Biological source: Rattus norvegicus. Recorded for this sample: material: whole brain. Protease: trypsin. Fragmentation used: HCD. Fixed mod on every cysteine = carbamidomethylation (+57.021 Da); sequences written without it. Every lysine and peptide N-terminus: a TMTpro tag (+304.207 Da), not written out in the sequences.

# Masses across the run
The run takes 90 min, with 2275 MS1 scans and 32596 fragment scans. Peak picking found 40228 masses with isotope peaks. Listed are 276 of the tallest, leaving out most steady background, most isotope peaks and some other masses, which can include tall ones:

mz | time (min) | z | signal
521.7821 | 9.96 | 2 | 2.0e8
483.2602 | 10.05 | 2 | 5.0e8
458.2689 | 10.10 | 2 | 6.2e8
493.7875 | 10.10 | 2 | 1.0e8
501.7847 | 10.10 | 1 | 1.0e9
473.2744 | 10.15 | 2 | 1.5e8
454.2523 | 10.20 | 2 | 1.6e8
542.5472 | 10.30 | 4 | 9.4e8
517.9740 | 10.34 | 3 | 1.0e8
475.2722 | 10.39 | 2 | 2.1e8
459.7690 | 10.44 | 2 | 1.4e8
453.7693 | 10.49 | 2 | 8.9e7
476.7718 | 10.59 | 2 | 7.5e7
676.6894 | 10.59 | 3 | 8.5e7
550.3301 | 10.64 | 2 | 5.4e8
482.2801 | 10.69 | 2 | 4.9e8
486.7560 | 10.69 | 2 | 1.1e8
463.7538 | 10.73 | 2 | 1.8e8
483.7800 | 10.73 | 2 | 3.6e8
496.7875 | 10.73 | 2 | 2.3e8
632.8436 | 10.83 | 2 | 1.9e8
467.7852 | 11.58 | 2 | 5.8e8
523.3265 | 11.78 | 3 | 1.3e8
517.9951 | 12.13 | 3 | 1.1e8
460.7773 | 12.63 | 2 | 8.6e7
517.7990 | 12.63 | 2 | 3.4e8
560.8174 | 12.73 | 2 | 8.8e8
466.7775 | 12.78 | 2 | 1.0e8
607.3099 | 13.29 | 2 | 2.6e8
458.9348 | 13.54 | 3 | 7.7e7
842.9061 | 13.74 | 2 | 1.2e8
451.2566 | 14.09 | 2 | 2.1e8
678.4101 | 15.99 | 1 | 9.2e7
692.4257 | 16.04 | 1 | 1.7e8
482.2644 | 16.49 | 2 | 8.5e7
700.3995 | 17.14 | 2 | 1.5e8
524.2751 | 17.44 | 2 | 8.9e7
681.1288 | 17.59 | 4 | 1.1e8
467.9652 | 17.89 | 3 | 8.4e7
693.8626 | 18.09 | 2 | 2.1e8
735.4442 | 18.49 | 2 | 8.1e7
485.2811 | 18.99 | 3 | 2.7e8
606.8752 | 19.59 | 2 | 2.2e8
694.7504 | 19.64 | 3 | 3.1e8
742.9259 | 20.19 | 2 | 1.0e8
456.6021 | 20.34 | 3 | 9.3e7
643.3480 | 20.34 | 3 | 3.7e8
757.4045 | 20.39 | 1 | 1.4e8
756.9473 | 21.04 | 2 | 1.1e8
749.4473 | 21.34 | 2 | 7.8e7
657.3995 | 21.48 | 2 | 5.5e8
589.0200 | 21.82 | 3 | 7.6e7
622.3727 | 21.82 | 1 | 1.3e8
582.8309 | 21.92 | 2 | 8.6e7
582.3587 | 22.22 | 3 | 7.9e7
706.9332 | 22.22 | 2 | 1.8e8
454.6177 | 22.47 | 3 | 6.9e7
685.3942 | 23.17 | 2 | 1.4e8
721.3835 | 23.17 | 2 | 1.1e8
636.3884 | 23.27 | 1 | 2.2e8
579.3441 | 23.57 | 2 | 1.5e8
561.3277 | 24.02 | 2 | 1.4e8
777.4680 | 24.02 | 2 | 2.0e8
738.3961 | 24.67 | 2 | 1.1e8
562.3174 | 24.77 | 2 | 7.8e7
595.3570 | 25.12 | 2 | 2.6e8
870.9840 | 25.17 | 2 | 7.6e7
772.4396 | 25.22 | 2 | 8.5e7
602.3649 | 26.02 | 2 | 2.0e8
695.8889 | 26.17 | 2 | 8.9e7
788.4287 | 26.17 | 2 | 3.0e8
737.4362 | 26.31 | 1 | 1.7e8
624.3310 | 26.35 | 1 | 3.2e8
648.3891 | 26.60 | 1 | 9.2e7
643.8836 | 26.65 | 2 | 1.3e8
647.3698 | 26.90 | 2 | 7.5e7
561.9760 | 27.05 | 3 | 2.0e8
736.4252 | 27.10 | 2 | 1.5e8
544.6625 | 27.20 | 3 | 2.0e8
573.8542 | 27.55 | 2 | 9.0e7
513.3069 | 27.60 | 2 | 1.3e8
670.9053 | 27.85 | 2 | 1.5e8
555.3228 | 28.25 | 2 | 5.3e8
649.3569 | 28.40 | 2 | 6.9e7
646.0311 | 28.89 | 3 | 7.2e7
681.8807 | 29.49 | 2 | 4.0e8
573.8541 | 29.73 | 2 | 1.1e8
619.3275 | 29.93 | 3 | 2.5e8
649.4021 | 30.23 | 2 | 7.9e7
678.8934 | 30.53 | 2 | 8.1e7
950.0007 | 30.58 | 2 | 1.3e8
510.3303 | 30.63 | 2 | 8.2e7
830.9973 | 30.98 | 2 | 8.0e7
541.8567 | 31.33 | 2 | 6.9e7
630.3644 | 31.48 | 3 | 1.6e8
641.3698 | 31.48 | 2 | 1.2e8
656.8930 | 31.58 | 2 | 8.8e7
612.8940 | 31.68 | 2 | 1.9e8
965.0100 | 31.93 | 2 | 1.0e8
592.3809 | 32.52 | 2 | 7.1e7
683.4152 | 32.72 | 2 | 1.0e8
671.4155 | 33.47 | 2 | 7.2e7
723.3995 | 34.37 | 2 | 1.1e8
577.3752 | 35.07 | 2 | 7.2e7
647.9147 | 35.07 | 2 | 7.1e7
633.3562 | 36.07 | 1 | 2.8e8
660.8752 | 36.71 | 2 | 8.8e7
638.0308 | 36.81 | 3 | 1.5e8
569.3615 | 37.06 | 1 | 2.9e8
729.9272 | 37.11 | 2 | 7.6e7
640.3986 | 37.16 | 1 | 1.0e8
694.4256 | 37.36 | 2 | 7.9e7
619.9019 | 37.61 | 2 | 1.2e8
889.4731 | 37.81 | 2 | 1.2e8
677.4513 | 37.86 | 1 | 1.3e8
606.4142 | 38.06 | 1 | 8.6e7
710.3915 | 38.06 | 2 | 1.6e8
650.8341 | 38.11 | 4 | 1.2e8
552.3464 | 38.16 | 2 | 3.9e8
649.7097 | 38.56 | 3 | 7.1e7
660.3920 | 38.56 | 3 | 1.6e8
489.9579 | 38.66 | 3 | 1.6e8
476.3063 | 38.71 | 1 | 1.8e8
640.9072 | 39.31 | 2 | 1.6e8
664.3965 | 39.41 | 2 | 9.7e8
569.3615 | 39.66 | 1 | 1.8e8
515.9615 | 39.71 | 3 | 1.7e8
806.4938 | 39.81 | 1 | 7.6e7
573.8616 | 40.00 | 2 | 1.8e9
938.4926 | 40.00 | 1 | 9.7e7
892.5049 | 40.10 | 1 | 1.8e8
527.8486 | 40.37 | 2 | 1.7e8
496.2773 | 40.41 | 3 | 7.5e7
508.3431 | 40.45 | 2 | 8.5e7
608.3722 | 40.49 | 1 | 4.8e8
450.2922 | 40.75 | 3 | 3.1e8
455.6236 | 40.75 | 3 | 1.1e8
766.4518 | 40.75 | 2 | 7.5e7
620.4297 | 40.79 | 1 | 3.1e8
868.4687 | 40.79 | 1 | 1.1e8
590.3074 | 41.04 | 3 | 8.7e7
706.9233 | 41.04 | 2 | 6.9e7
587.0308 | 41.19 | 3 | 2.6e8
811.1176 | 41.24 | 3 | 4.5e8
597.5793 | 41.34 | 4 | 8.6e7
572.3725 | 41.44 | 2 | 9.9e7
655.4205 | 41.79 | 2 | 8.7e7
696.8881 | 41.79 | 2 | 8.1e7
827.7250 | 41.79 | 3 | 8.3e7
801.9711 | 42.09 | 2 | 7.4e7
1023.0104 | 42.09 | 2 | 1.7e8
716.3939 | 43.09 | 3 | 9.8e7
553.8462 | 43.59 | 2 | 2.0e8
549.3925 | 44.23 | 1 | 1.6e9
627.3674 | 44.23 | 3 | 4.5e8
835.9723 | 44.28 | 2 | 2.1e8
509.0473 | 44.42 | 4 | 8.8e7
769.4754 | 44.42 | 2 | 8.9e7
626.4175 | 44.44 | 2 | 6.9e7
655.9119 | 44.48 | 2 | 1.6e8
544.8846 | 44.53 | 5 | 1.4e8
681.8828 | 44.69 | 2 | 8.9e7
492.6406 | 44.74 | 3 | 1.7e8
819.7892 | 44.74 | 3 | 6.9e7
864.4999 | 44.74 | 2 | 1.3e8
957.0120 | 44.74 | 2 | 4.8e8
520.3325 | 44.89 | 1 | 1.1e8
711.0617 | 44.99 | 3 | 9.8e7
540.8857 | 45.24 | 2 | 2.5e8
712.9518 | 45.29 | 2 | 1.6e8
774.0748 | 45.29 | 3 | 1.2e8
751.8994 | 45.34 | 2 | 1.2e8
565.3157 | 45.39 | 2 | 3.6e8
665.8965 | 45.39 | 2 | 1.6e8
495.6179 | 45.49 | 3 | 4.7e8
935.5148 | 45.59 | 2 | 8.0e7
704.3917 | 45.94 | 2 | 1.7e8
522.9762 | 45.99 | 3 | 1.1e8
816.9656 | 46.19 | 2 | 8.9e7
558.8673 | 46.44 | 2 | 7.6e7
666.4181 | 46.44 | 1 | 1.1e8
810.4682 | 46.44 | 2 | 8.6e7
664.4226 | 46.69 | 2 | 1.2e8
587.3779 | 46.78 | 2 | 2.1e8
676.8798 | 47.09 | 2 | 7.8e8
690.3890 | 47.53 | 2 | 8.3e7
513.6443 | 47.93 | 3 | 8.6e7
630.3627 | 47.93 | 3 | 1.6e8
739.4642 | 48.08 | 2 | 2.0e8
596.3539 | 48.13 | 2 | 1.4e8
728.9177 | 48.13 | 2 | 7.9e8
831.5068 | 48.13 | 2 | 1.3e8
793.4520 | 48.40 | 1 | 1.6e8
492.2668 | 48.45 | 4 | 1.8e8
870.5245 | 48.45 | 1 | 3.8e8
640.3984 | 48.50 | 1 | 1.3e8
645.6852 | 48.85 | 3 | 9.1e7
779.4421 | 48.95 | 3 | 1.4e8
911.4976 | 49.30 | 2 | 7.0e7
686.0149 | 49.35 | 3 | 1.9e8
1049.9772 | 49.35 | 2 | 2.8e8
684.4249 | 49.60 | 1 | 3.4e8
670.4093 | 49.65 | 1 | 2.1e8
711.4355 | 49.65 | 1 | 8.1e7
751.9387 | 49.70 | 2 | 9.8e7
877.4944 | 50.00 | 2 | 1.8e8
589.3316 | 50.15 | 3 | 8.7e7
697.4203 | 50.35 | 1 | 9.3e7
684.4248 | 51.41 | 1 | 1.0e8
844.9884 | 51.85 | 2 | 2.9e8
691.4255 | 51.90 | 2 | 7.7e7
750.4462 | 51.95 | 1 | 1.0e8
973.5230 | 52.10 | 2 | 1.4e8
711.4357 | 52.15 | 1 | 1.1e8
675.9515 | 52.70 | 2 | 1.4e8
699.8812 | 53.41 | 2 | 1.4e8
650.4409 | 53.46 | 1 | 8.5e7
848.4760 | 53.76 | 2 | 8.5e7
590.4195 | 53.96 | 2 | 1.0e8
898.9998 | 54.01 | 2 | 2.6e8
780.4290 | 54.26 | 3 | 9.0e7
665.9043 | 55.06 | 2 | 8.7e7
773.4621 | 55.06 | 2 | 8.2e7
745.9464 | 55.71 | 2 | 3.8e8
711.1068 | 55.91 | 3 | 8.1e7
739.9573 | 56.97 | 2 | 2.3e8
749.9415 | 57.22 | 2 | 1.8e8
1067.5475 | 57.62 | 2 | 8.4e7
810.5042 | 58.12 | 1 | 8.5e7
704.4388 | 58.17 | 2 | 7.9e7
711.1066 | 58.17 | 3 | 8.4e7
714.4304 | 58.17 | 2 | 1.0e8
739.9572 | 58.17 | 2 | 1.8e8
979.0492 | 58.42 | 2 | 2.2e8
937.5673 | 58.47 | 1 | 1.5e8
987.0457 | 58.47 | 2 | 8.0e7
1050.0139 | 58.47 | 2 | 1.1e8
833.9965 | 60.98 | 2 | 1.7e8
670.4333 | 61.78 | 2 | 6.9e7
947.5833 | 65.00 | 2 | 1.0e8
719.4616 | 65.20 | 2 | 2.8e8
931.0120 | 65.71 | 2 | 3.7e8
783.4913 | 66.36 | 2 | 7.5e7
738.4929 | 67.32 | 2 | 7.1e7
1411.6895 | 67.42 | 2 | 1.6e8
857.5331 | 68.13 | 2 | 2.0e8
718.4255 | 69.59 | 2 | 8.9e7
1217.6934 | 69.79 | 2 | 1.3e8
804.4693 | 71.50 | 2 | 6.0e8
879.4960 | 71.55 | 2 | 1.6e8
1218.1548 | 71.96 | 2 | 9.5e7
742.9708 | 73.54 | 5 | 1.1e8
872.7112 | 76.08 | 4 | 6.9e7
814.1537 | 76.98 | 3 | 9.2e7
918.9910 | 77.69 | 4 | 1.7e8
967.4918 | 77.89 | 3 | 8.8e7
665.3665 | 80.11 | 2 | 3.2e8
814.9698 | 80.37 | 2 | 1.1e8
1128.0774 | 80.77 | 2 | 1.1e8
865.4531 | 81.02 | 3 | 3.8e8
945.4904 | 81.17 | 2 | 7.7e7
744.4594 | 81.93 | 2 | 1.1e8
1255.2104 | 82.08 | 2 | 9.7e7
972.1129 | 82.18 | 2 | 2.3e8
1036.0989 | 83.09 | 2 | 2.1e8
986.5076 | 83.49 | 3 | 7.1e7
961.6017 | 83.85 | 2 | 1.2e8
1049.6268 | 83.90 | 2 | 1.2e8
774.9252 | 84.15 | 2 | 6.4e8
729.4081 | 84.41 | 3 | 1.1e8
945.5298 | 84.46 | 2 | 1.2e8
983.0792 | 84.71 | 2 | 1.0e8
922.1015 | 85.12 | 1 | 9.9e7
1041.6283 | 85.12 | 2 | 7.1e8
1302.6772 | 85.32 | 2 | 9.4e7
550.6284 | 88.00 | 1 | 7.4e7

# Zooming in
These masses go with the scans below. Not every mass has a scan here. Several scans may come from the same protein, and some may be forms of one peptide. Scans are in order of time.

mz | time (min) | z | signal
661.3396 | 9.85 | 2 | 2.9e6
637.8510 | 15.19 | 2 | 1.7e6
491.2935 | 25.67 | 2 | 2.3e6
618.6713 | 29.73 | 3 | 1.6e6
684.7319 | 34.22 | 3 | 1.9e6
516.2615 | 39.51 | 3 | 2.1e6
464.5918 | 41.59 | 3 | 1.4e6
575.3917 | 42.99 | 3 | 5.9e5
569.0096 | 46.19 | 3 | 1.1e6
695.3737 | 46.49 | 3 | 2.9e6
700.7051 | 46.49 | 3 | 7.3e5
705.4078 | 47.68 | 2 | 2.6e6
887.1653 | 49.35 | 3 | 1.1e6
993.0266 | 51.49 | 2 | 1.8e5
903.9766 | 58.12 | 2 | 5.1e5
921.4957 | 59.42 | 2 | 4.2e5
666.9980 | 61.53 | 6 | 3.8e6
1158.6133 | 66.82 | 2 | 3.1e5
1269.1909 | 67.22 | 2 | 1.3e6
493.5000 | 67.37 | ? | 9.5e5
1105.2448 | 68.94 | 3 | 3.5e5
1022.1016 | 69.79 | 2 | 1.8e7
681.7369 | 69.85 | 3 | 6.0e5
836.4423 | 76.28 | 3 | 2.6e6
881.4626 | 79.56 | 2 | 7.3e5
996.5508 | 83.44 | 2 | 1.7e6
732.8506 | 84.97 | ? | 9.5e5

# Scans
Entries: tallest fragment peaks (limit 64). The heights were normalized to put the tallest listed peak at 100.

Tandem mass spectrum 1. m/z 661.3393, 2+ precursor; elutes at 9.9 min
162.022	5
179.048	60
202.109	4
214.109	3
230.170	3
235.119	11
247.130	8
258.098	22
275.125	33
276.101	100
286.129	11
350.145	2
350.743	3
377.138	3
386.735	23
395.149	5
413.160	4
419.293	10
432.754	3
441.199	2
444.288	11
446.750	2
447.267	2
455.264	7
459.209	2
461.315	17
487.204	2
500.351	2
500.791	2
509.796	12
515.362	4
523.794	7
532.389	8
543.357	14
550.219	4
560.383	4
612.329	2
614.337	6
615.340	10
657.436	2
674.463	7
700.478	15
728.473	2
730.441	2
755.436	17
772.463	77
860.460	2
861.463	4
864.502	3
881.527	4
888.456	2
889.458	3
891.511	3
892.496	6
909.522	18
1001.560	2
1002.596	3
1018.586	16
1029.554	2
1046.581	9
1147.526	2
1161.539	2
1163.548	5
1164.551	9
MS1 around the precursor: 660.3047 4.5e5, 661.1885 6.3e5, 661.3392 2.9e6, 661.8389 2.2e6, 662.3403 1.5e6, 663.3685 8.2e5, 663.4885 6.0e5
Peak labels:
179.048  y1 +C
276.101  y2 +P
413.160  y3 +H
550.219  y4 +H
461.315  b1 +R
560.383  b2 +V
657.436  b3 +P
772.463  b4 +D
386.735  b4^2
909.522  b5 +H
455.264  b5^2
1046.581  b6 +H
523.794  b6^2
395.149  y3-H2O
543.357  b2-NH3
755.436  b4-NH3
891.511  b5-H2O
892.496  b5-NH3
446.750  b5-NH3^2
1029.554  b6-NH3
532.389  a2
881.527  a5
1018.586  a6
235.119  internal HP
247.130  internal HH-CO
275.125  internal HH
350.145  internal PDH
487.204  internal PDHH
Plausible peptides:
1. RVPDHHPC	almost certain

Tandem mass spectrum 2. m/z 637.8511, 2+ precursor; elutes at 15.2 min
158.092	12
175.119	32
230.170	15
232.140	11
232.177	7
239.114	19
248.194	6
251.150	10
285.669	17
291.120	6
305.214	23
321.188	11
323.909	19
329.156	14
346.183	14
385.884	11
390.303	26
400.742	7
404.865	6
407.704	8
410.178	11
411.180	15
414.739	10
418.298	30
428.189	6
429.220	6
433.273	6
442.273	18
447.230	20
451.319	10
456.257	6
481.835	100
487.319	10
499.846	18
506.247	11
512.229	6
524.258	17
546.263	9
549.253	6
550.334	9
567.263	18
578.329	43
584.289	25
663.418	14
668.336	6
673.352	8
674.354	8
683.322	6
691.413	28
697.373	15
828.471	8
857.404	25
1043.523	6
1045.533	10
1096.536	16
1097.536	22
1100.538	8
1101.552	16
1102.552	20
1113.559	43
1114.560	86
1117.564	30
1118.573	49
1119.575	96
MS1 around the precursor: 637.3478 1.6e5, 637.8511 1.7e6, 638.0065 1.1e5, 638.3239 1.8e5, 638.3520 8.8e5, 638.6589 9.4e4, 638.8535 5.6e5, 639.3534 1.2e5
Peak labels:
175.119  y1 +R
232.140  y2 +G
346.183  y3 +N
447.230  y4 +T
584.289  y5 +H
697.373  y6 +I
857.404  y7 +C
418.298  b1 +I
578.329  b2 +C
691.413  b3 +I
828.471  b4 +H
414.739  b4^2
158.092  y1-NH3
329.156  y3-NH3
429.220  y4-H2O
567.263  y5-NH3
456.257  b5-H2O^2
390.303  a1
550.334  a2
663.418  a3
410.178  internal HTNG
411.180  internal CIH
512.229  internal CIHT
305.214  tag ion
Plausible peptides:
1. ICIHTNGR	almost certain

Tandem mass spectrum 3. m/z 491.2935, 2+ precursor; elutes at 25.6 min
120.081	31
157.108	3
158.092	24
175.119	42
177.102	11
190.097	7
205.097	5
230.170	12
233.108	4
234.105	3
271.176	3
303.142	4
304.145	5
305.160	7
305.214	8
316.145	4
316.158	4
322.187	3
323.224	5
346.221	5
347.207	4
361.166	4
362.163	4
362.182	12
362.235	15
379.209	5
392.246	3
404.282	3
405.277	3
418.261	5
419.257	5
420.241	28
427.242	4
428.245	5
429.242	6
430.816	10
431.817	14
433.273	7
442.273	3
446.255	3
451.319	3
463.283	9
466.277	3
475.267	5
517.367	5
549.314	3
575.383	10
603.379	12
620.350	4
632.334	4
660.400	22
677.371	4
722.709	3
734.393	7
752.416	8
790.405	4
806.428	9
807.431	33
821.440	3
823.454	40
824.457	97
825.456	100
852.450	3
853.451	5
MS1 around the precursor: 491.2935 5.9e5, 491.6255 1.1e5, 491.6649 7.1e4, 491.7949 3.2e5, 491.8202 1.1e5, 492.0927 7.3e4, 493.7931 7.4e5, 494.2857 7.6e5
Peak labels:
175.119  y1 +R
322.187  y2 +F
379.209  y3 +G
549.314  y5 +GI
620.350  y6 +A
362.235  b1 +G
433.273  b2 +A
603.379  b4 +GI
660.400  b5 +G
157.108  y1-H2O
158.092  y1-NH3
305.160  y2-NH3
362.182  y3-NH3
475.267  y4-NH3
405.277  a2
575.383  a4
120.081  Imm-F
305.214  tag ion
Plausible peptides:
1. GAGIGFR	about even
2. GAGLGFR	about even

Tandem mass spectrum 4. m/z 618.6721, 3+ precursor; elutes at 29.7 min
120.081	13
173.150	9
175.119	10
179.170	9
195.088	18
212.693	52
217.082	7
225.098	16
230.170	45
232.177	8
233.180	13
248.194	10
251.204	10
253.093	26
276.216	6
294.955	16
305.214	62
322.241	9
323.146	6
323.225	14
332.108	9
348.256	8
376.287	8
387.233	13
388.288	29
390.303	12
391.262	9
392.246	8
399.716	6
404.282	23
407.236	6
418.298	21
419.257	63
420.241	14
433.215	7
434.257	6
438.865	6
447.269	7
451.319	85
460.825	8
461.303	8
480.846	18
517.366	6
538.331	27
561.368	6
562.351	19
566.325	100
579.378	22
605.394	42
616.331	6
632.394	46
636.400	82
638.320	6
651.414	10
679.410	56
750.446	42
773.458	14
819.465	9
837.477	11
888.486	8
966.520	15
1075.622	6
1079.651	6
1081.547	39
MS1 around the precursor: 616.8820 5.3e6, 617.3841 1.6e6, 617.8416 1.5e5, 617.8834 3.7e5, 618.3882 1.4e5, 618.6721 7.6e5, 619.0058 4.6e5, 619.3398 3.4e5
Peak labels:
451.319  y1 +K
579.378  y2 +Q
636.400  y3 +G
773.458  y4 +H
387.233  y4^2
888.486  y5 +D
419.257  b1 +N
566.325  b2 +F
679.410  b3 +L
750.446  b4 +A
837.477  b5 +S
966.520  b6 +E
1081.547  b7 +D
638.320  b9^2 +HG
561.368  y2-H2O
562.351  y2-NH3
819.465  b5-H2O
391.262  a1
538.331  a2
651.414  a3
195.088  internal HG
217.082  internal SE
225.098  internal DH-CO
253.093  internal DH
323.146  internal HGQ
332.108  internal SED
120.081  Imm-F
305.214  tag ion
Plausible peptides:
1. NFLASEDHGQK	almost certain

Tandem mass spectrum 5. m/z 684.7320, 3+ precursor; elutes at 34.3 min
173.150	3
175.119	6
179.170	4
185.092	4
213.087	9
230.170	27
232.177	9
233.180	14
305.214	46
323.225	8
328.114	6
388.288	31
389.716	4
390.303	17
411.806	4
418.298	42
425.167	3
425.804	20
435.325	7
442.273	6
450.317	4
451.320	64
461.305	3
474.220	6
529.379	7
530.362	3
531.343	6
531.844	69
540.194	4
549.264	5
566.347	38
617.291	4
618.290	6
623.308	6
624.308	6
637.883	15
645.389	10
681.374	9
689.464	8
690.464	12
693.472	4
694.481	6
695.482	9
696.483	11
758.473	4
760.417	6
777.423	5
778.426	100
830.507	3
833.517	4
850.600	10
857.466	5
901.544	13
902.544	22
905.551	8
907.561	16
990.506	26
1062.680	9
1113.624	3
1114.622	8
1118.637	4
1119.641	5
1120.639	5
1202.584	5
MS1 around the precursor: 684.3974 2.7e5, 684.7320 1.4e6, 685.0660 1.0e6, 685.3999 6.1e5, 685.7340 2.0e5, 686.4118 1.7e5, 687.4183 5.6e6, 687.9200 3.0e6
Peak labels:
451.320  y1 +K
566.347  y2 +D
681.374  y3 +D
778.426  y4 +P
389.716  y4^2
990.506  y6 +PD
1202.584  y8 +PD
418.298  b1 +L
850.600  b2 +K
425.804  b2^2
1062.680  b4 +PD
531.844  b4^2
637.883  b6^2 +PD
760.417  y4-H2O
390.303  a1
185.092  internal PD-CO
213.087  internal PD
328.114  internal DPD
425.167  internal PDPD
530.362  internal KP
540.194  internal PDPDD
645.389  internal KPD
305.214  tag ion
Plausible peptides:
1. LKPDPDPDDK	almost certain

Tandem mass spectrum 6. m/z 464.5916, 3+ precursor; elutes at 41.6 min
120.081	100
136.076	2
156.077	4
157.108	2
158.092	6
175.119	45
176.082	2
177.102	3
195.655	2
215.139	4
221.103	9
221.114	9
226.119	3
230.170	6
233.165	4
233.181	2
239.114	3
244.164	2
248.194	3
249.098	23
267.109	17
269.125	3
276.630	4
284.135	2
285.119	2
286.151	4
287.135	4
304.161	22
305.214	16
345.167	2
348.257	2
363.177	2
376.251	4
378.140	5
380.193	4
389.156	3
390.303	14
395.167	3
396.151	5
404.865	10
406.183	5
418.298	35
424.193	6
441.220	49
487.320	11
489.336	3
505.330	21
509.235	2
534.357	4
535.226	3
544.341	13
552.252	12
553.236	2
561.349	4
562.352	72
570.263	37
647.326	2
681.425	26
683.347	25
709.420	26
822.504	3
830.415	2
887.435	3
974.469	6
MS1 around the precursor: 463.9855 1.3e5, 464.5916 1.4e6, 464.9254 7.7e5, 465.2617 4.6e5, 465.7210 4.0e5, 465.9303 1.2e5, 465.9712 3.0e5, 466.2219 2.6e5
Peak labels:
175.119  y1 +R
304.161  y2 +E
441.220  y3 +H
221.114  y3^2
570.263  y4 +E
683.347  y5 +L
830.415  y6 +F
887.435  y7 +G
974.469  y8 +S
418.298  b1 +L
505.330  b2 +S
562.352  b3 +G
709.420  b4 +F
822.504  b5 +L
157.108  y1-H2O
158.092  y1-NH3
286.151  y2-H2O
287.135  y2-NH3
424.193  y3-NH3
552.252  y4-H2O
553.236  y4-NH3
276.630  y4-H2O^2
487.320  b2-H2O
544.341  b3-H2O
390.303  a1
534.357  a3
681.425  a4
239.114  internal EH-CO
249.098  internal EH-H2O
267.109  internal EH
378.140  internal EHE-H2O
380.193  internal LEH
396.151  internal EHE
509.235  internal LEHE
120.081  Imm-F
305.214  tag ion
Plausible peptides:
1. LSGFLEHER	almost certain

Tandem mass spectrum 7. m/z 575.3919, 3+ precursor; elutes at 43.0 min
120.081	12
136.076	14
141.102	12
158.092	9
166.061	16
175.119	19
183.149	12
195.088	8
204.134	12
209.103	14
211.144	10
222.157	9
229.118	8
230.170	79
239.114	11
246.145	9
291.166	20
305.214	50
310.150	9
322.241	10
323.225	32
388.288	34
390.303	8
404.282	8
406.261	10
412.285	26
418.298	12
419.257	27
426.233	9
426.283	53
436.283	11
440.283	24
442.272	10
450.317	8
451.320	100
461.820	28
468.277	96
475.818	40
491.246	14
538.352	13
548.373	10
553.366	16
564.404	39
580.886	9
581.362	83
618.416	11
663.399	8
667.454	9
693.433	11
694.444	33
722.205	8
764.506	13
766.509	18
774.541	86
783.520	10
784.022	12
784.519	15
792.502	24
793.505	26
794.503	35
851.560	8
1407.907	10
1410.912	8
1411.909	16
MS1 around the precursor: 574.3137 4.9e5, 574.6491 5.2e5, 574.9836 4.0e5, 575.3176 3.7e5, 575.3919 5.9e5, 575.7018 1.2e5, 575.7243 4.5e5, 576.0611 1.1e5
Peak labels:
451.320  y1 +K
564.404  y2 +I
774.541  y4 +PI
419.257  b1 +N
851.560  b2 +K
426.283  b2^2
475.818  b3^2 +V
580.886  b5^2 +PI
305.214  tag ion
Plausible peptides:
1. NKVPIIK	highly likely

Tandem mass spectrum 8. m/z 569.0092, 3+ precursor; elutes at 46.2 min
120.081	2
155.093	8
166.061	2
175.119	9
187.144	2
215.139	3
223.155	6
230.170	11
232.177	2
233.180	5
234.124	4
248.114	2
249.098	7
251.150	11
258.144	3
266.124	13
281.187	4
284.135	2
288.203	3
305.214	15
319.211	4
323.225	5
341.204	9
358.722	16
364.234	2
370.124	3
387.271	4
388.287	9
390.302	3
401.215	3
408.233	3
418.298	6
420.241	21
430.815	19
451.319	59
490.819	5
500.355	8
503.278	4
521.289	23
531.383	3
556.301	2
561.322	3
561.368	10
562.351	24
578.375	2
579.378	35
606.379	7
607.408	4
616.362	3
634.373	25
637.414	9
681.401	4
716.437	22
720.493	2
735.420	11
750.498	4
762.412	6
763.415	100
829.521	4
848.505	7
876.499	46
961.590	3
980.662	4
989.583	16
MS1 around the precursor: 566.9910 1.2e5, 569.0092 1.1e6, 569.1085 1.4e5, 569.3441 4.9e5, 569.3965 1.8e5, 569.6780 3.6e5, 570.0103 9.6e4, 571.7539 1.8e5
Peak labels:
451.319  y1 +K
579.378  y2 +Q
716.437  y3 +H
358.722  y3^2
829.521  y4 +L
420.241  b1 +D
521.289  b2 +T
634.373  b3 +L
763.415  b4 +E
876.499  b5 +L
989.583  b6 +L
561.368  y2-H2O
562.351  y2-NH3
503.278  b2-H2O
616.362  b3-H2O
606.379  a3
735.420  a4
848.505  a5
961.590  a6
187.144  internal TL-CO
215.139  internal TL
223.155  internal LH-CO
251.150  internal LH
266.124  internal HQ
364.234  internal LLH
305.214  tag ion
Plausible peptides:
1. DTLELLHQK	almost certain

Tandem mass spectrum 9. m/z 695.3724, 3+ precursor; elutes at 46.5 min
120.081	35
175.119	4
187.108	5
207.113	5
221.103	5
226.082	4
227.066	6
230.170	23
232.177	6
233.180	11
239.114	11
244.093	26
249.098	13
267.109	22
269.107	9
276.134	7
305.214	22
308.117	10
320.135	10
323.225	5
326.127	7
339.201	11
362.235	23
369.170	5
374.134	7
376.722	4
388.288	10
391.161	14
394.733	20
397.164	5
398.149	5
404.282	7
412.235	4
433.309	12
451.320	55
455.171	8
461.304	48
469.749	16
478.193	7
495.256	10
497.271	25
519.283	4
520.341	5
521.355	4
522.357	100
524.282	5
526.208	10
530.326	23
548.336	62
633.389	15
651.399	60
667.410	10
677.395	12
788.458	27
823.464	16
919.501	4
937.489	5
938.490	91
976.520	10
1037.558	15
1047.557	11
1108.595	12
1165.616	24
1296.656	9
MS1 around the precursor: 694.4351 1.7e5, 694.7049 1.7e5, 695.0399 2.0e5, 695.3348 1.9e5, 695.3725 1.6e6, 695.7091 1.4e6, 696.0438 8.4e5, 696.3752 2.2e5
Peak labels:
451.320  y1 +K
522.357  y2 +A
651.399  y3 +E
788.458  y4 +H
394.733  y4^2
919.501  y5 +M
976.520  y6 +G
1047.557  y7 +A
524.282  y7^2
362.235  b1 +G
461.304  b2 +V
548.336  b3 +S
823.464  b5 +FQ
938.490  b6 +D
1037.558  b7 +V
1108.595  b8 +A
1165.616  b9 +G
1296.656  b10 +M
633.389  y3-H2O
530.326  b3-H2O
677.395  b4-H2O
433.309  a2
520.341  a3
187.108  internal VS
239.114  internal HE-CO
244.093  internal QD
249.098  internal HE-H2O
267.109  internal HE
269.107  internal MH
276.134  internal FQ
326.127  internal GMH
391.161  internal FQD
397.164  internal AGMH
398.149  internal MHE
455.171  internal GMHE
478.193  internal SFQD
120.081  Imm-F
305.214  tag ion
Plausible peptides:
1. GVSFQDVAGMHEAK	almost certain

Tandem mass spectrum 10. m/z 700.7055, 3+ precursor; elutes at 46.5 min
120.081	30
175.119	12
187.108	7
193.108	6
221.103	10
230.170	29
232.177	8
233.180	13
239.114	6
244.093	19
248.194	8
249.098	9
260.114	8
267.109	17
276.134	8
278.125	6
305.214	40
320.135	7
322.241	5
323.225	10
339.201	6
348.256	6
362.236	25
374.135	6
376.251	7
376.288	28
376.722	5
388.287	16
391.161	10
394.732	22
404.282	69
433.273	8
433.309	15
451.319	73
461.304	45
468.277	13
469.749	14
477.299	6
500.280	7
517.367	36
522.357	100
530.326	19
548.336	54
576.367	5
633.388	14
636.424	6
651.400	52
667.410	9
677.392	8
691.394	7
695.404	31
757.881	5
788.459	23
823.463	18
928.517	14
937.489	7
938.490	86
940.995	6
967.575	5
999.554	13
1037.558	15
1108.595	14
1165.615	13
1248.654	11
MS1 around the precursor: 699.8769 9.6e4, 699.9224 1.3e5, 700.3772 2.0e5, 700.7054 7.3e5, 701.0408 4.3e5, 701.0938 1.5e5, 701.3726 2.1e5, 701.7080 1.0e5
Compared with scan 9, this peptide measures about 16.00 Da heavier. Shared peaks include scan 9's b7, b8, b9, y1, y2, y3, y4 and y4^2.
Peak labels:
451.319  y1 +K
522.357  y2 +A
651.400  y3 +E
788.459  y4 +H
394.732  y4^2
362.236  b1 +G
461.304  b2 +V
548.336  b3 +S
695.404  b4 +F
823.463  b5 +Q
938.490  b6 +D
1037.558  b7 +V
1108.595  b8 +A
1165.615  b9 +G
633.388  y3-H2O
928.517  y6-CH4SO
999.554  y7-CH4SO
530.326  b3-H2O
677.392  b4-H2O
1248.654  b10-CH4SO
433.309  a2
667.410  a4
187.108  internal VS
239.114  internal HE-CO
244.093  internal QD
249.098  internal HE-H2O
267.109  internal HE
276.134  internal FQ
391.161  internal FQD
120.081  Imm-F
305.214  tag ion
Plausible peptides:
1. GVSFQDVAGM[Oxidation]HEAK	almost certain

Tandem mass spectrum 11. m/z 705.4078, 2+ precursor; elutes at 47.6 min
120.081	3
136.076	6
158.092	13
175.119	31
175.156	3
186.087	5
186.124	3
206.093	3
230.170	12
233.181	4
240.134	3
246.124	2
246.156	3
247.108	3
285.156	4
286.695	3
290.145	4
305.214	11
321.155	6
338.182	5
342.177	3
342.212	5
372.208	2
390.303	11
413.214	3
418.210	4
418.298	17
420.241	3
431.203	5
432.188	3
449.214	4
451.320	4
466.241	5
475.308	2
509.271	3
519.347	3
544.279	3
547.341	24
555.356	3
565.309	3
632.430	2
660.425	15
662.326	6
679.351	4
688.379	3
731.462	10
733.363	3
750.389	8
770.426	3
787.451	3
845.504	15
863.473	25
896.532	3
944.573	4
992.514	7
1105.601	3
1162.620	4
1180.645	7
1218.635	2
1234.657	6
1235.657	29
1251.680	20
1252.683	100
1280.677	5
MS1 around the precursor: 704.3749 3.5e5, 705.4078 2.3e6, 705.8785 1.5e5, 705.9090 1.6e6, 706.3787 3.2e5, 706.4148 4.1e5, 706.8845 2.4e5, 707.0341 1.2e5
Peak labels:
175.119  y1 +R
338.182  y2 +Y
466.241  y3 +Q
565.309  y4 +V
679.351  y5 +N
750.389  y6 +A
863.473  y7 +I
992.514  y8 +E
418.298  b1 +L
547.341  b2 +E
660.425  b3 +I
731.462  b4 +A
845.504  b5 +N
944.573  b6 +V
158.092  y1-NH3
321.155  y2-NH3
449.214  y3-NH3
662.326  y5-NH3
733.363  y6-NH3
390.303  a1
519.347  a2
632.430  a3
186.087  internal AN
285.156  internal ANV
342.177  internal NVQ
413.214  internal ANVQ
136.076  Imm-Y
305.214  tag ion
Plausible peptides:
1. LEIANVQYR	almost certain

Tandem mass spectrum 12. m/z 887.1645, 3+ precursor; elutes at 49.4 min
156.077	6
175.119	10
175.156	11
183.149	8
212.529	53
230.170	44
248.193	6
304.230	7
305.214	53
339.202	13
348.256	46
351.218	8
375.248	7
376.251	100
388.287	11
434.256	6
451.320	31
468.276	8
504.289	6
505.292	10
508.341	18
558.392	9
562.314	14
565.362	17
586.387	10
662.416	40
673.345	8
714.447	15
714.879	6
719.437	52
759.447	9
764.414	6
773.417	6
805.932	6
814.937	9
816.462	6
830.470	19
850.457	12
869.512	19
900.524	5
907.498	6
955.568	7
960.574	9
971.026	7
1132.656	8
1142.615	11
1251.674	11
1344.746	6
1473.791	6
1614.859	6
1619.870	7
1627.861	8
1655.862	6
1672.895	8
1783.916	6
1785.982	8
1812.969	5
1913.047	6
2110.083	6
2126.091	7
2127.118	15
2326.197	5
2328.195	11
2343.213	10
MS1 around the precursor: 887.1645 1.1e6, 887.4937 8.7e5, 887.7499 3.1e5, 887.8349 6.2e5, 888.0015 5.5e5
Peak labels:
451.320  y1 +K
508.341  y2 +G
565.362  y3 +G
662.416  y4 +P
719.437  y5 +G
960.574  y7 +IQ
1132.656  y9 +TA
1142.615  y18^2
376.251  b1 +A
586.387  b3 +PI
714.447  b4 +Q
900.524  b5 +W
714.879  b9^2
764.414  b10^2 +V
814.937  b11^2 +T
850.457  b12^2 +A
971.026  b14^2 +IQ
830.470  y6-NH3
805.932  b11-H2O^2
348.256  a1
558.392  a3
339.202  internal PIQ
305.214  tag ion
Plausible peptides:
1. APIQWEERNVTAIQGPGGK	almost certain

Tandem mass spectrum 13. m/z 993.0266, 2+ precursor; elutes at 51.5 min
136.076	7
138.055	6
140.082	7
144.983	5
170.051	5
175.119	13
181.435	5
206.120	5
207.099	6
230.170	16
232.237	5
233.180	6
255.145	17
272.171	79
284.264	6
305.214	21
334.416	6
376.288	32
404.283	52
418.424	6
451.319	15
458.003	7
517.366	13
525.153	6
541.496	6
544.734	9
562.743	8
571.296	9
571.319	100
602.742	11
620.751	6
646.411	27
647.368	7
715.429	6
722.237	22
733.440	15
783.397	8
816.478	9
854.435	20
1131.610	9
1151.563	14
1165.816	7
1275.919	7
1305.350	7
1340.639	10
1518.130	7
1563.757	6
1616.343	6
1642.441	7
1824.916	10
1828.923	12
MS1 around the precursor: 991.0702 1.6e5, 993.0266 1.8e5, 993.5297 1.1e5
Peak labels:
175.119  y1 +R
272.171  y2 +P
571.319  y5 +GLE
783.397  y7 +PD
854.435  y8 +A
1151.563  y11 +PAE
404.283  b1 +V
517.366  b2 +L
646.411  b3 +E
733.440  b4 +S
1131.610  b8
255.145  y2-NH3
1563.757  y15-H2O
715.429  b4-H2O
816.478  b5-H2O
376.288  a1
305.214  tag ion
Plausible peptides:
1. VLESTPAEAPDGLEPR	almost certain

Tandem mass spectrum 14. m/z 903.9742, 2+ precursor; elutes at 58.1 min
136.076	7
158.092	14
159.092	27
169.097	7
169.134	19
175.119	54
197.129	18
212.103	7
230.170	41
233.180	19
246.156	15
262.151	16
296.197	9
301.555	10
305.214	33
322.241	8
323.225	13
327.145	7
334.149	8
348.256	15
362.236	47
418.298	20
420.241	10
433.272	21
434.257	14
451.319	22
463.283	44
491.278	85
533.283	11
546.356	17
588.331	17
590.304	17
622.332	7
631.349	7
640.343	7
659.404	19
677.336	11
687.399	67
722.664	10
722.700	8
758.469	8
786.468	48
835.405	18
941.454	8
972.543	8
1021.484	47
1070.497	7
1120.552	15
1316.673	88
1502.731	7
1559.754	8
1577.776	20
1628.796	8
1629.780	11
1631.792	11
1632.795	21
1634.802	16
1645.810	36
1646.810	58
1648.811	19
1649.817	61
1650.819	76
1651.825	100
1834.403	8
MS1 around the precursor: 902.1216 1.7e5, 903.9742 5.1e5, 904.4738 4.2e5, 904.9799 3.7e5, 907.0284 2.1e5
Peak labels:
175.119  y1 +R
246.156  y2 +A
533.283  y4 +WT
590.304  y5 +G
677.336  y6 +S
835.405  y8 +SA
1021.484  y9 +W
1120.552  y10 +V
1316.673  y12 +PV
362.236  b1 +G
491.278  b2 +E
588.331  b3 +P
687.399  b4 +V
786.468  b5 +V
972.543  b6 +W
158.092  y1-NH3
463.283  a2
659.404  a4
758.469  a5
169.134  internal PV-CO
197.129  internal PV
296.197  internal PVV
640.343  internal PVVWSA
159.092  Imm-W
305.214  tag ion
Plausible peptides:
1. GEPVVWSASGWTAR	almost certain

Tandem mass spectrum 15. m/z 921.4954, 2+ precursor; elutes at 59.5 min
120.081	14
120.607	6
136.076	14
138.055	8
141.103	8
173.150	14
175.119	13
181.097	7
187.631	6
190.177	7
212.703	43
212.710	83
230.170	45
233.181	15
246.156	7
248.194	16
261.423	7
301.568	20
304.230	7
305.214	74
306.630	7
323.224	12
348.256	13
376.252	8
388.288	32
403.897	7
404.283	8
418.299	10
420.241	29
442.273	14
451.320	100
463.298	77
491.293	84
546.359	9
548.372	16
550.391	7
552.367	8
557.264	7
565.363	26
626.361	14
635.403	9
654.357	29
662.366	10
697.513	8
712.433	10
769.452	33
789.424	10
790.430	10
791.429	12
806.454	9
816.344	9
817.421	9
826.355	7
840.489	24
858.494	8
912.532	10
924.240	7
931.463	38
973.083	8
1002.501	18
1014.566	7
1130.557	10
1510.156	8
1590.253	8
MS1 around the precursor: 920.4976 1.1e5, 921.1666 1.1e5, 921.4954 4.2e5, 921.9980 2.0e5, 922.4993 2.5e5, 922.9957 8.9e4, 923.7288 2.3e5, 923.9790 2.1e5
Peak labels:
451.320  y1 +K
565.363  y2 +N
712.433  y3 +F
769.452  y4 +G
840.489  y5 +A
491.293  b1 +W
654.357  b2 +Y
817.421  b3 +Y
931.463  b4 +N
1002.501  b5 +A
1130.557  b7 +AG
463.298  a1
626.361  a2
789.424  a3
120.081  Imm-F
136.076  Imm-Y
305.214  tag ion
Plausible peptides:
1. WYYNAAGFNK	almost certain

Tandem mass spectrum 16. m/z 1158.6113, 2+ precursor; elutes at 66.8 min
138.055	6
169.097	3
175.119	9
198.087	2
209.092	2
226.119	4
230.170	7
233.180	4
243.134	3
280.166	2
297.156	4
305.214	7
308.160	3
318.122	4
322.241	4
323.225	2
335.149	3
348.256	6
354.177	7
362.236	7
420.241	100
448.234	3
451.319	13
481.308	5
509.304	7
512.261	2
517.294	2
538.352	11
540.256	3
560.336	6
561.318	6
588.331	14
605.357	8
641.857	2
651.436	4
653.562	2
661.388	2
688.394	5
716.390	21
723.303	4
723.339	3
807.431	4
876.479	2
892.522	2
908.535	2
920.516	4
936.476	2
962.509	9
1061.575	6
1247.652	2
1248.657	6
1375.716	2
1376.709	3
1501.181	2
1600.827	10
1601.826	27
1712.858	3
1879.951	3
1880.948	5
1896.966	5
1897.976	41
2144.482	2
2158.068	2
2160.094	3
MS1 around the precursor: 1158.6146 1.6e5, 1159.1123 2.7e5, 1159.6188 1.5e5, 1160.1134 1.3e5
Peak labels:
175.119  y1 +R
335.149  y2 +C
448.234  y3 +L
561.318  y4 +L
962.509  y8
1061.575  y9 +V
1247.652  y10 +W
1375.716  y11 +Q
1600.827  y13 +PQ
1896.966  y16 +PAQ
420.241  b1 +D
517.294  b2 +P
588.331  b3 +A
716.390  b4 +Q
318.122  y2-NH3
1879.951  y16-NH3
560.336  a3
688.394  a4
169.097  internal PA
226.119  internal QP
297.156  internal PAQ
354.177  internal QPQ
540.256  internal PQQW
305.214  tag ion
1376.709  y11+i
1880.948  y16-NH3+i
Plausible peptides:
1. DPAQPQQWVSSQVLLCR	almost certain

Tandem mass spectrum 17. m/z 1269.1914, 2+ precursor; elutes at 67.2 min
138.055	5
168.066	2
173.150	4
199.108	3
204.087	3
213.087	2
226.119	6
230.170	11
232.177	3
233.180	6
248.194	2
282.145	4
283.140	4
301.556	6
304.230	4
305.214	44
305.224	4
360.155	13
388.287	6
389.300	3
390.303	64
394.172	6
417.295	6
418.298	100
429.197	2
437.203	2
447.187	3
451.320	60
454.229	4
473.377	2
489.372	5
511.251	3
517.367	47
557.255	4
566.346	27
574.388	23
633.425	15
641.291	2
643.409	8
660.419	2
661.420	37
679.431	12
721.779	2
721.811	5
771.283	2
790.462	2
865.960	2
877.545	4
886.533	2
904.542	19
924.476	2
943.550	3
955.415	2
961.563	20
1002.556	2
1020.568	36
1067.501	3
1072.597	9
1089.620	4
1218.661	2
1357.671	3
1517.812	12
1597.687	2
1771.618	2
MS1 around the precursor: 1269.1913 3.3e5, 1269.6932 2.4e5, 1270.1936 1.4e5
Peak labels:
451.320  y1 +K
566.346  y2 +D
679.431  y3 +I
904.542  y5 +PQ
961.563  y6 +G
1089.620  y7 +Q
1517.812  y11
418.298  b1 +I
517.367  b2 +V
574.388  b3 +G
661.420  b4 +S
1020.568  b7 +PFD
1218.661  b9 +PT
790.462  y4-NH3
886.533  y5-H2O
943.550  y6-H2O
1072.597  y7-NH3
643.409  b4-H2O
1002.556  b7-H2O
390.303  a1
489.372  a2
633.425  a4
199.108  internal PT
213.087  internal DP
226.119  internal PQ
283.140  internal QGP
360.155  internal PFD
429.197  internal PTTE
447.187  internal SPFD
454.229  internal PQID
557.255  internal PTTEQ
305.214  tag ion
Plausible peptides:
1. IVGSPFDPTTEQGPQIDK	almost certain

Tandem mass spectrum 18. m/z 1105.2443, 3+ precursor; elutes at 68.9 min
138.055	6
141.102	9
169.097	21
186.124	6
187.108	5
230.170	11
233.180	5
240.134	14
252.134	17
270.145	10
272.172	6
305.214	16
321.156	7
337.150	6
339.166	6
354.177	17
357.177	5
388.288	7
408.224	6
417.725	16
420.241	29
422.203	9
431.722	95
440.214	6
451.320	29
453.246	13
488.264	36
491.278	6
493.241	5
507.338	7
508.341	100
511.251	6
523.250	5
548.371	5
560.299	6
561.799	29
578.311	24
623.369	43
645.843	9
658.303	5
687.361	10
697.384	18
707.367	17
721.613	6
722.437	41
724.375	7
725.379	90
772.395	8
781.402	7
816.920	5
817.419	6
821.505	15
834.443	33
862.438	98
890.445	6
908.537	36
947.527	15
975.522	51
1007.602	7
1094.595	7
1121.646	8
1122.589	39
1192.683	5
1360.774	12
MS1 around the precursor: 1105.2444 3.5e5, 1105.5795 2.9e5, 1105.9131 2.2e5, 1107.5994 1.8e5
Peak labels:
451.320  y1 +K
508.341  y2 +G
623.369  y3 +D
722.437  y4 +V
821.505  y5 +V
908.537  y6 +S
1007.602  y7 +V
1121.646  y8 +N
1192.683  y9 +A
1360.774  y11 +PA
420.241  b1 +D
491.278  b2 +A
578.311  b3 +S
725.379  b4 +F
862.438  b5 +H
431.722  b5^2
975.522  b6 +I
488.264  b6^2
1122.589  b7 +F
561.799  b7^2
645.843  b9^2 +PA
890.445  b14^2
560.299  b3-H2O
707.367  b4-H2O
687.361  b10-H2O^2
781.402  b12-H2O^2
816.920  b13-H2O^2
697.384  a4
834.443  a5
947.527  a6
1094.595  a7
141.102  internal PA-CO
169.097  internal PA
187.108  internal VS
240.134  internal PAA
252.134  internal PAT-H2O
270.145  internal PAT
354.177  internal PAAN
357.177  internal PATS
453.246  internal PAANV
305.214  tag ion
817.419  b13-H2O^2+i
Plausible peptides:
1. DASFHIFPATSTAESSPAANVSVVDGK	almost certain

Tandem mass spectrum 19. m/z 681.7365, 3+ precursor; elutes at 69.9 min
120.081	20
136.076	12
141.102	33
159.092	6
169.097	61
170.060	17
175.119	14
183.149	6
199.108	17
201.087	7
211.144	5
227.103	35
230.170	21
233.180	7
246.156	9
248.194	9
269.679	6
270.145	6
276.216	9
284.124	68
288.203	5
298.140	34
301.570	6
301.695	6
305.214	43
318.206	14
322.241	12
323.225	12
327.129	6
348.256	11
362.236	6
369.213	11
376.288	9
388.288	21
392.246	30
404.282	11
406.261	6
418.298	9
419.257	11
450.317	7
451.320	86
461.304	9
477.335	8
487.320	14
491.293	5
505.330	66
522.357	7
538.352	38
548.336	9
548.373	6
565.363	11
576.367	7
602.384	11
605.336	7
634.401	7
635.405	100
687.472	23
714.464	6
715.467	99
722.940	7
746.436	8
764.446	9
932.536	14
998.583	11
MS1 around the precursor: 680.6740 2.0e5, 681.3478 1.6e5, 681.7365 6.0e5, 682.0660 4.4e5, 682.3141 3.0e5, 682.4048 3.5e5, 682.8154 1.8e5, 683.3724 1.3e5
Peak labels:
451.320  y1 +K
538.352  y2 +S
269.679  y2^2
635.405  y3 +P
318.206  y3^2
764.446  y4 +E
932.536  y6 +PA
392.246  b1 +S
505.330  b2 +L
602.384  b3 +P
715.467  b4 +L
998.583  b7 +PEG
746.436  y4-H2O
487.320  b2-H2O
477.335  a2
687.472  a4
141.102  internal PA-CO
169.097  internal PA
183.149  internal LP-CO
199.108  internal PE-CO
201.087  internal AE
211.144  internal LP
227.103  internal PE
284.124  internal PEG
298.140  internal PAE
305.214  tag ion
Plausible peptides:
1. SLPLPEGLPAEPSK	almost certain

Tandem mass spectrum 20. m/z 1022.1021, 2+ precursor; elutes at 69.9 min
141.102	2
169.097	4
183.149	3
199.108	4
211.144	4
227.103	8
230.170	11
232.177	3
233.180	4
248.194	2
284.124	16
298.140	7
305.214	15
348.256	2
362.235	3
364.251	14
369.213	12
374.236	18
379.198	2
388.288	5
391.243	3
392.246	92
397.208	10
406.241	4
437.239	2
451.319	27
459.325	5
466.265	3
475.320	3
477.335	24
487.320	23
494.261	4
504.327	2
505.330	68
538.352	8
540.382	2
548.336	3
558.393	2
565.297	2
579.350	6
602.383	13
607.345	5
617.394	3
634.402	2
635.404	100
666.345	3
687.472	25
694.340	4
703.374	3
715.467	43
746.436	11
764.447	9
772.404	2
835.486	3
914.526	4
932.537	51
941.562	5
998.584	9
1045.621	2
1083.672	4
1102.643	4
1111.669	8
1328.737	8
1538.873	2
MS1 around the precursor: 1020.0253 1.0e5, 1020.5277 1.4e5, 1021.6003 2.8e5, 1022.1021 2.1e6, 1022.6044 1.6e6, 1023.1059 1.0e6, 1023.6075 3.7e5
The same neutral mass as scan 19, in a different charge state and at about the same time. Recurring here: that scan's b3, b4, b7, y1, y2, y3, y4 and y6.
Peak labels:
451.319  y1 +K
538.352  y2 +S
635.404  y3 +P
764.447  y4 +E
835.486  y5 +A
932.537  y6 +P
1045.621  y7 +L
1102.643  y8 +G
1328.737  y10 +PE
1538.873  y12 +PL
392.246  b1 +S
505.330  b2 +L
602.383  b3 +P
715.467  b4 +L
941.562  b6 +PE
998.584  b7 +G
1111.669  b8 +L
617.394  y3-H2O
746.436  y4-H2O
914.526  y6-H2O
607.345  y9-H2O^2
487.320  b2-H2O
364.251  a1
477.335  a2
687.472  a4
1083.672  a8
141.102  internal PA-CO
169.097  internal PA
183.149  internal LP-CO
199.108  internal PE-CO
211.144  internal LP
227.103  internal PE
284.124  internal PEG
298.140  internal PAE
397.208  internal LPEG
437.239  internal PLPE
494.261  internal PLPEG
565.297  internal PEGLPA
305.214  tag ion
Plausible peptides:
1. SLPLPEGLPAEPSK	almost certain

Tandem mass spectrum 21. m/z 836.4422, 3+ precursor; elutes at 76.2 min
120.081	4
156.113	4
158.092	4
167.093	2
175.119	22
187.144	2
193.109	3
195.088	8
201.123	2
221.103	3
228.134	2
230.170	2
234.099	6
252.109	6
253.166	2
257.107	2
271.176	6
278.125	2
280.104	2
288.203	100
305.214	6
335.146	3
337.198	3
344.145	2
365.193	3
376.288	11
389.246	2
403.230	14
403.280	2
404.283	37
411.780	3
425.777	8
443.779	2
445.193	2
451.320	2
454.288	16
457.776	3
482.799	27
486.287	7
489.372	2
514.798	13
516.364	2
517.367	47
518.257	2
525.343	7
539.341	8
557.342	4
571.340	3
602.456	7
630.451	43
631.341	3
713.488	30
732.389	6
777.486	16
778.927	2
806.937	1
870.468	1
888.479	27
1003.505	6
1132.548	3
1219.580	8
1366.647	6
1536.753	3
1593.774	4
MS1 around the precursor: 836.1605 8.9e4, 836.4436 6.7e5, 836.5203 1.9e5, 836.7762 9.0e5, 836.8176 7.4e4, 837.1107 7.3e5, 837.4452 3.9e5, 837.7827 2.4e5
Peak labels:
175.119  y1 +R
288.203  y2 +I
403.230  y3 +D
518.257  y4 +D
631.341  y5 +L
732.389  y6 +T
888.479  y8 +GV
1003.505  y9 +D
1132.548  y10 +E
1219.580  y11 +S
1366.647  y12 +F
1536.753  y14 +GL
1593.774  y15 +G
404.283  b1 +V
517.367  b2 +L
630.451  b3 +I
777.486  b4 +M[Oxidation]
457.776  b5^2 +H
486.287  b6^2 +G
514.798  b7^2 +G
571.340  b8^2 +L
158.092  y1-NH3
271.176  y2-NH3
870.468  y8-H2O
713.488  b4-CH4SO
376.288  a1
489.372  a2
602.456  a3
167.093  internal HG-CO
195.088  internal HG
201.123  internal VT
228.134  internal GGL
252.109  internal HGG
344.145  internal LDD
365.193  internal HGGL
445.193  internal TLDD
120.081  Imm-F
305.214  tag ion
Plausible peptides:
1. VLIM[Oxidation]HGGLFSEDGVTLDDIR	almost certain

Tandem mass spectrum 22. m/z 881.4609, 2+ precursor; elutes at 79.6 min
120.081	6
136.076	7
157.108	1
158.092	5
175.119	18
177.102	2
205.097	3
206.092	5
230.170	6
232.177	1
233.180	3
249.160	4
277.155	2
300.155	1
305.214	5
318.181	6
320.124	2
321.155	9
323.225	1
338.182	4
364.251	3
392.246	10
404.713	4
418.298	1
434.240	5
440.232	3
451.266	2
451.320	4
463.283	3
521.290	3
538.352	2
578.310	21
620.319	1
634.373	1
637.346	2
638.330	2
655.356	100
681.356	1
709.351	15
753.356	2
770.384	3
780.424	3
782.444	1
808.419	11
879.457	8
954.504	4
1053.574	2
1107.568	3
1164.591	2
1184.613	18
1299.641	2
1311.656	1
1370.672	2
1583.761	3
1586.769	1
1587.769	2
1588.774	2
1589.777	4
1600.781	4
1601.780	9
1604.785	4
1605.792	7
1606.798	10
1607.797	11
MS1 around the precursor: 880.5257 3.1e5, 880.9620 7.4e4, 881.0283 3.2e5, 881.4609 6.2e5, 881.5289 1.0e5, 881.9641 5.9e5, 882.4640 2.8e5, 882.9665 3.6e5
Peak labels:
175.119  y1 +R
338.182  y2 +Y
451.266  y3 +L
655.356  y5 +GF
770.384  y6 +D
954.504  y8 +AL
1053.574  y9 +V
1184.613  y10 +M
1299.641  y11 +D
1370.672  y12 +A
392.246  b1 +S
463.283  b2 +A
578.310  b3 +D
709.351  b4 +M
808.419  b5 +V
879.457  b6 +A
1107.568  b8 +LD
1164.591  b9 +G
1311.656  b10 +F
157.108  y1-H2O
158.092  y1-NH3
321.155  y2-NH3
434.240  y3-NH3
638.330  y5-NH3
753.356  y6-NH3
364.251  a1
681.356  a4
780.424  a5
177.102  internal GF-CO
205.097  internal GF
249.160  internal LY-CO
277.155  internal LY
300.155  internal ALD
318.181  internal GFL
320.124  internal DGF
120.081  Imm-F
136.076  Imm-Y
305.214  tag ion
Plausible peptides:
1. SADMVALDGFLYR	almost certain

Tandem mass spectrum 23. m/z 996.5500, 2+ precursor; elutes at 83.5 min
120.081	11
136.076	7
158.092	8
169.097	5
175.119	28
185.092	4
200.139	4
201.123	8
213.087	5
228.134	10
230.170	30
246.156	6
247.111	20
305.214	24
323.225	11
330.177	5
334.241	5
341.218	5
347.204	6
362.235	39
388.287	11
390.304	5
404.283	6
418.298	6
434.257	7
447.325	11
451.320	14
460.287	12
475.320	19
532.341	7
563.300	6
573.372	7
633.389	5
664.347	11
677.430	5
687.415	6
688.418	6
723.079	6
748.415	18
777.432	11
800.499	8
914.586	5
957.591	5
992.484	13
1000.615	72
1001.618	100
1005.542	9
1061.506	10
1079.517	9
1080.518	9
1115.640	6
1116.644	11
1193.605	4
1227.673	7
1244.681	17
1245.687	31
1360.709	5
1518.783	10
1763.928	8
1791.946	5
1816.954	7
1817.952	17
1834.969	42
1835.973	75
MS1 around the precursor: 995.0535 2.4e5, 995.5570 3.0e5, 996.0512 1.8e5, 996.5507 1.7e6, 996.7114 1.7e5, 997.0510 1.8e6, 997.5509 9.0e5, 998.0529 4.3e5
Peak labels:
175.119  y1 +R
246.156  y2 +A
347.204  y3 +T
460.287  y4 +L
573.372  y5 +L
687.415  y6 +N
800.499  y7 +L
1000.615  y9 +SI
1115.640  y10 +D
1244.681  y11 +E
362.235  b1 +G
475.320  b2 +L
532.341  b3 +G
633.389  b4 +T
748.415  b5 +D
992.484  b7 +ED
1079.517  b8 +S
158.092  y1-NH3
330.177  y3-NH3
1061.506  b8-H2O
334.241  a1
447.325  a2
341.218  internal ILN
305.214  tag ion
1080.518  b8+i
Plausible peptides:
1. GLGTDEDSILNLLTAR	almost certain

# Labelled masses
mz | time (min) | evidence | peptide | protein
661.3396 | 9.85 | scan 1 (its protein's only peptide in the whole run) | RVPDHHPC | Cct2 (rests on one peptide)
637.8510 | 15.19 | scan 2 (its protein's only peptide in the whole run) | ICIHTNGR | Ctsb (rests on one peptide)
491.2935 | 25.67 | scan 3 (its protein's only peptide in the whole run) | GAGIGFR (I or L uncertain) | Siae (or a close relative) (rests on one peptide)
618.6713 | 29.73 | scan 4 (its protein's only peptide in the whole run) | NFLASEDHGQK | Kbtbd3 (rests on one peptide)
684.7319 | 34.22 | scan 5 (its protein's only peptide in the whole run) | LKPDPDPDDK | Psme3ip1 (rests on one peptide)
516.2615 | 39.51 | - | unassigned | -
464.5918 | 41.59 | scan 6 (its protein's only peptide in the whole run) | LSGFLEHER | Specc1 (rests on one peptide)
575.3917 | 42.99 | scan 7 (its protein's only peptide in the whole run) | NKVPIIK | Prex2 (rests on one peptide)
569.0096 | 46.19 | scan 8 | DTLELLHQK | Tbc1d2b
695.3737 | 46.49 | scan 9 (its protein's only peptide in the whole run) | GVSFQDVAGMHEAK | Spg7 (rests on one peptide)
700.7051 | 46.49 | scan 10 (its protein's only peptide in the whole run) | GVSFQDVAGM[Oxidation]HEAK | Spg7 (rests on one peptide)
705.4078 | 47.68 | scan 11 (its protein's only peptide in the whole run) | LEIANVQYR | Cd59 (rests on one peptide)
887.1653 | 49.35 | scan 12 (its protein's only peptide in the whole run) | APIQWEERNVTAIQGPGGK | Idh3a (rests on one peptide)
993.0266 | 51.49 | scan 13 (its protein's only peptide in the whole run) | VLESTPAEAPDGLEPR | Rapgef6 (rests on one peptide)
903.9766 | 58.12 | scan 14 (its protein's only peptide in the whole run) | GEPVVWSASGWTAR | Pdf (rests on one peptide)
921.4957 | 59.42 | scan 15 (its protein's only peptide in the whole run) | WYYNAAGFNK | Uqcrb (rests on one peptide)
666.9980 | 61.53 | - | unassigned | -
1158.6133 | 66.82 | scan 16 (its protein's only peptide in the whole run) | DPAQPQQWVSSQVLLCR | Tmem201 (rests on one peptide)
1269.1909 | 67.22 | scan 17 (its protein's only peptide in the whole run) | IVGSPFDPTTEQGPQIDK | Aldh1a2 (rests on one peptide)
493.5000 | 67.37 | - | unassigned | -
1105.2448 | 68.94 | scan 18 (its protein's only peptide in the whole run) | DASFHIFPATSTAESSPAANVSVVDGK | Osbpl6 (rests on one peptide)
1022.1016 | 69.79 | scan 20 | SLPLPEGLPAEPSK | Prrt3
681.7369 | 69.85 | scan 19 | SLPLPEGLPAEPSK | Prrt3
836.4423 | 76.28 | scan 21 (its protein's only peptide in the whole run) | VLIM[Oxidation]HGGLFSEDGVTLDDIR | Ppp5c (rests on one peptide)
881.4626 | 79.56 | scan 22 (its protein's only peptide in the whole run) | SADMVALDGFLYR | Kbtbd11 (rests on one peptide)
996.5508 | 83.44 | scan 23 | GLGTDEDSILNLLTAR | Anxa5
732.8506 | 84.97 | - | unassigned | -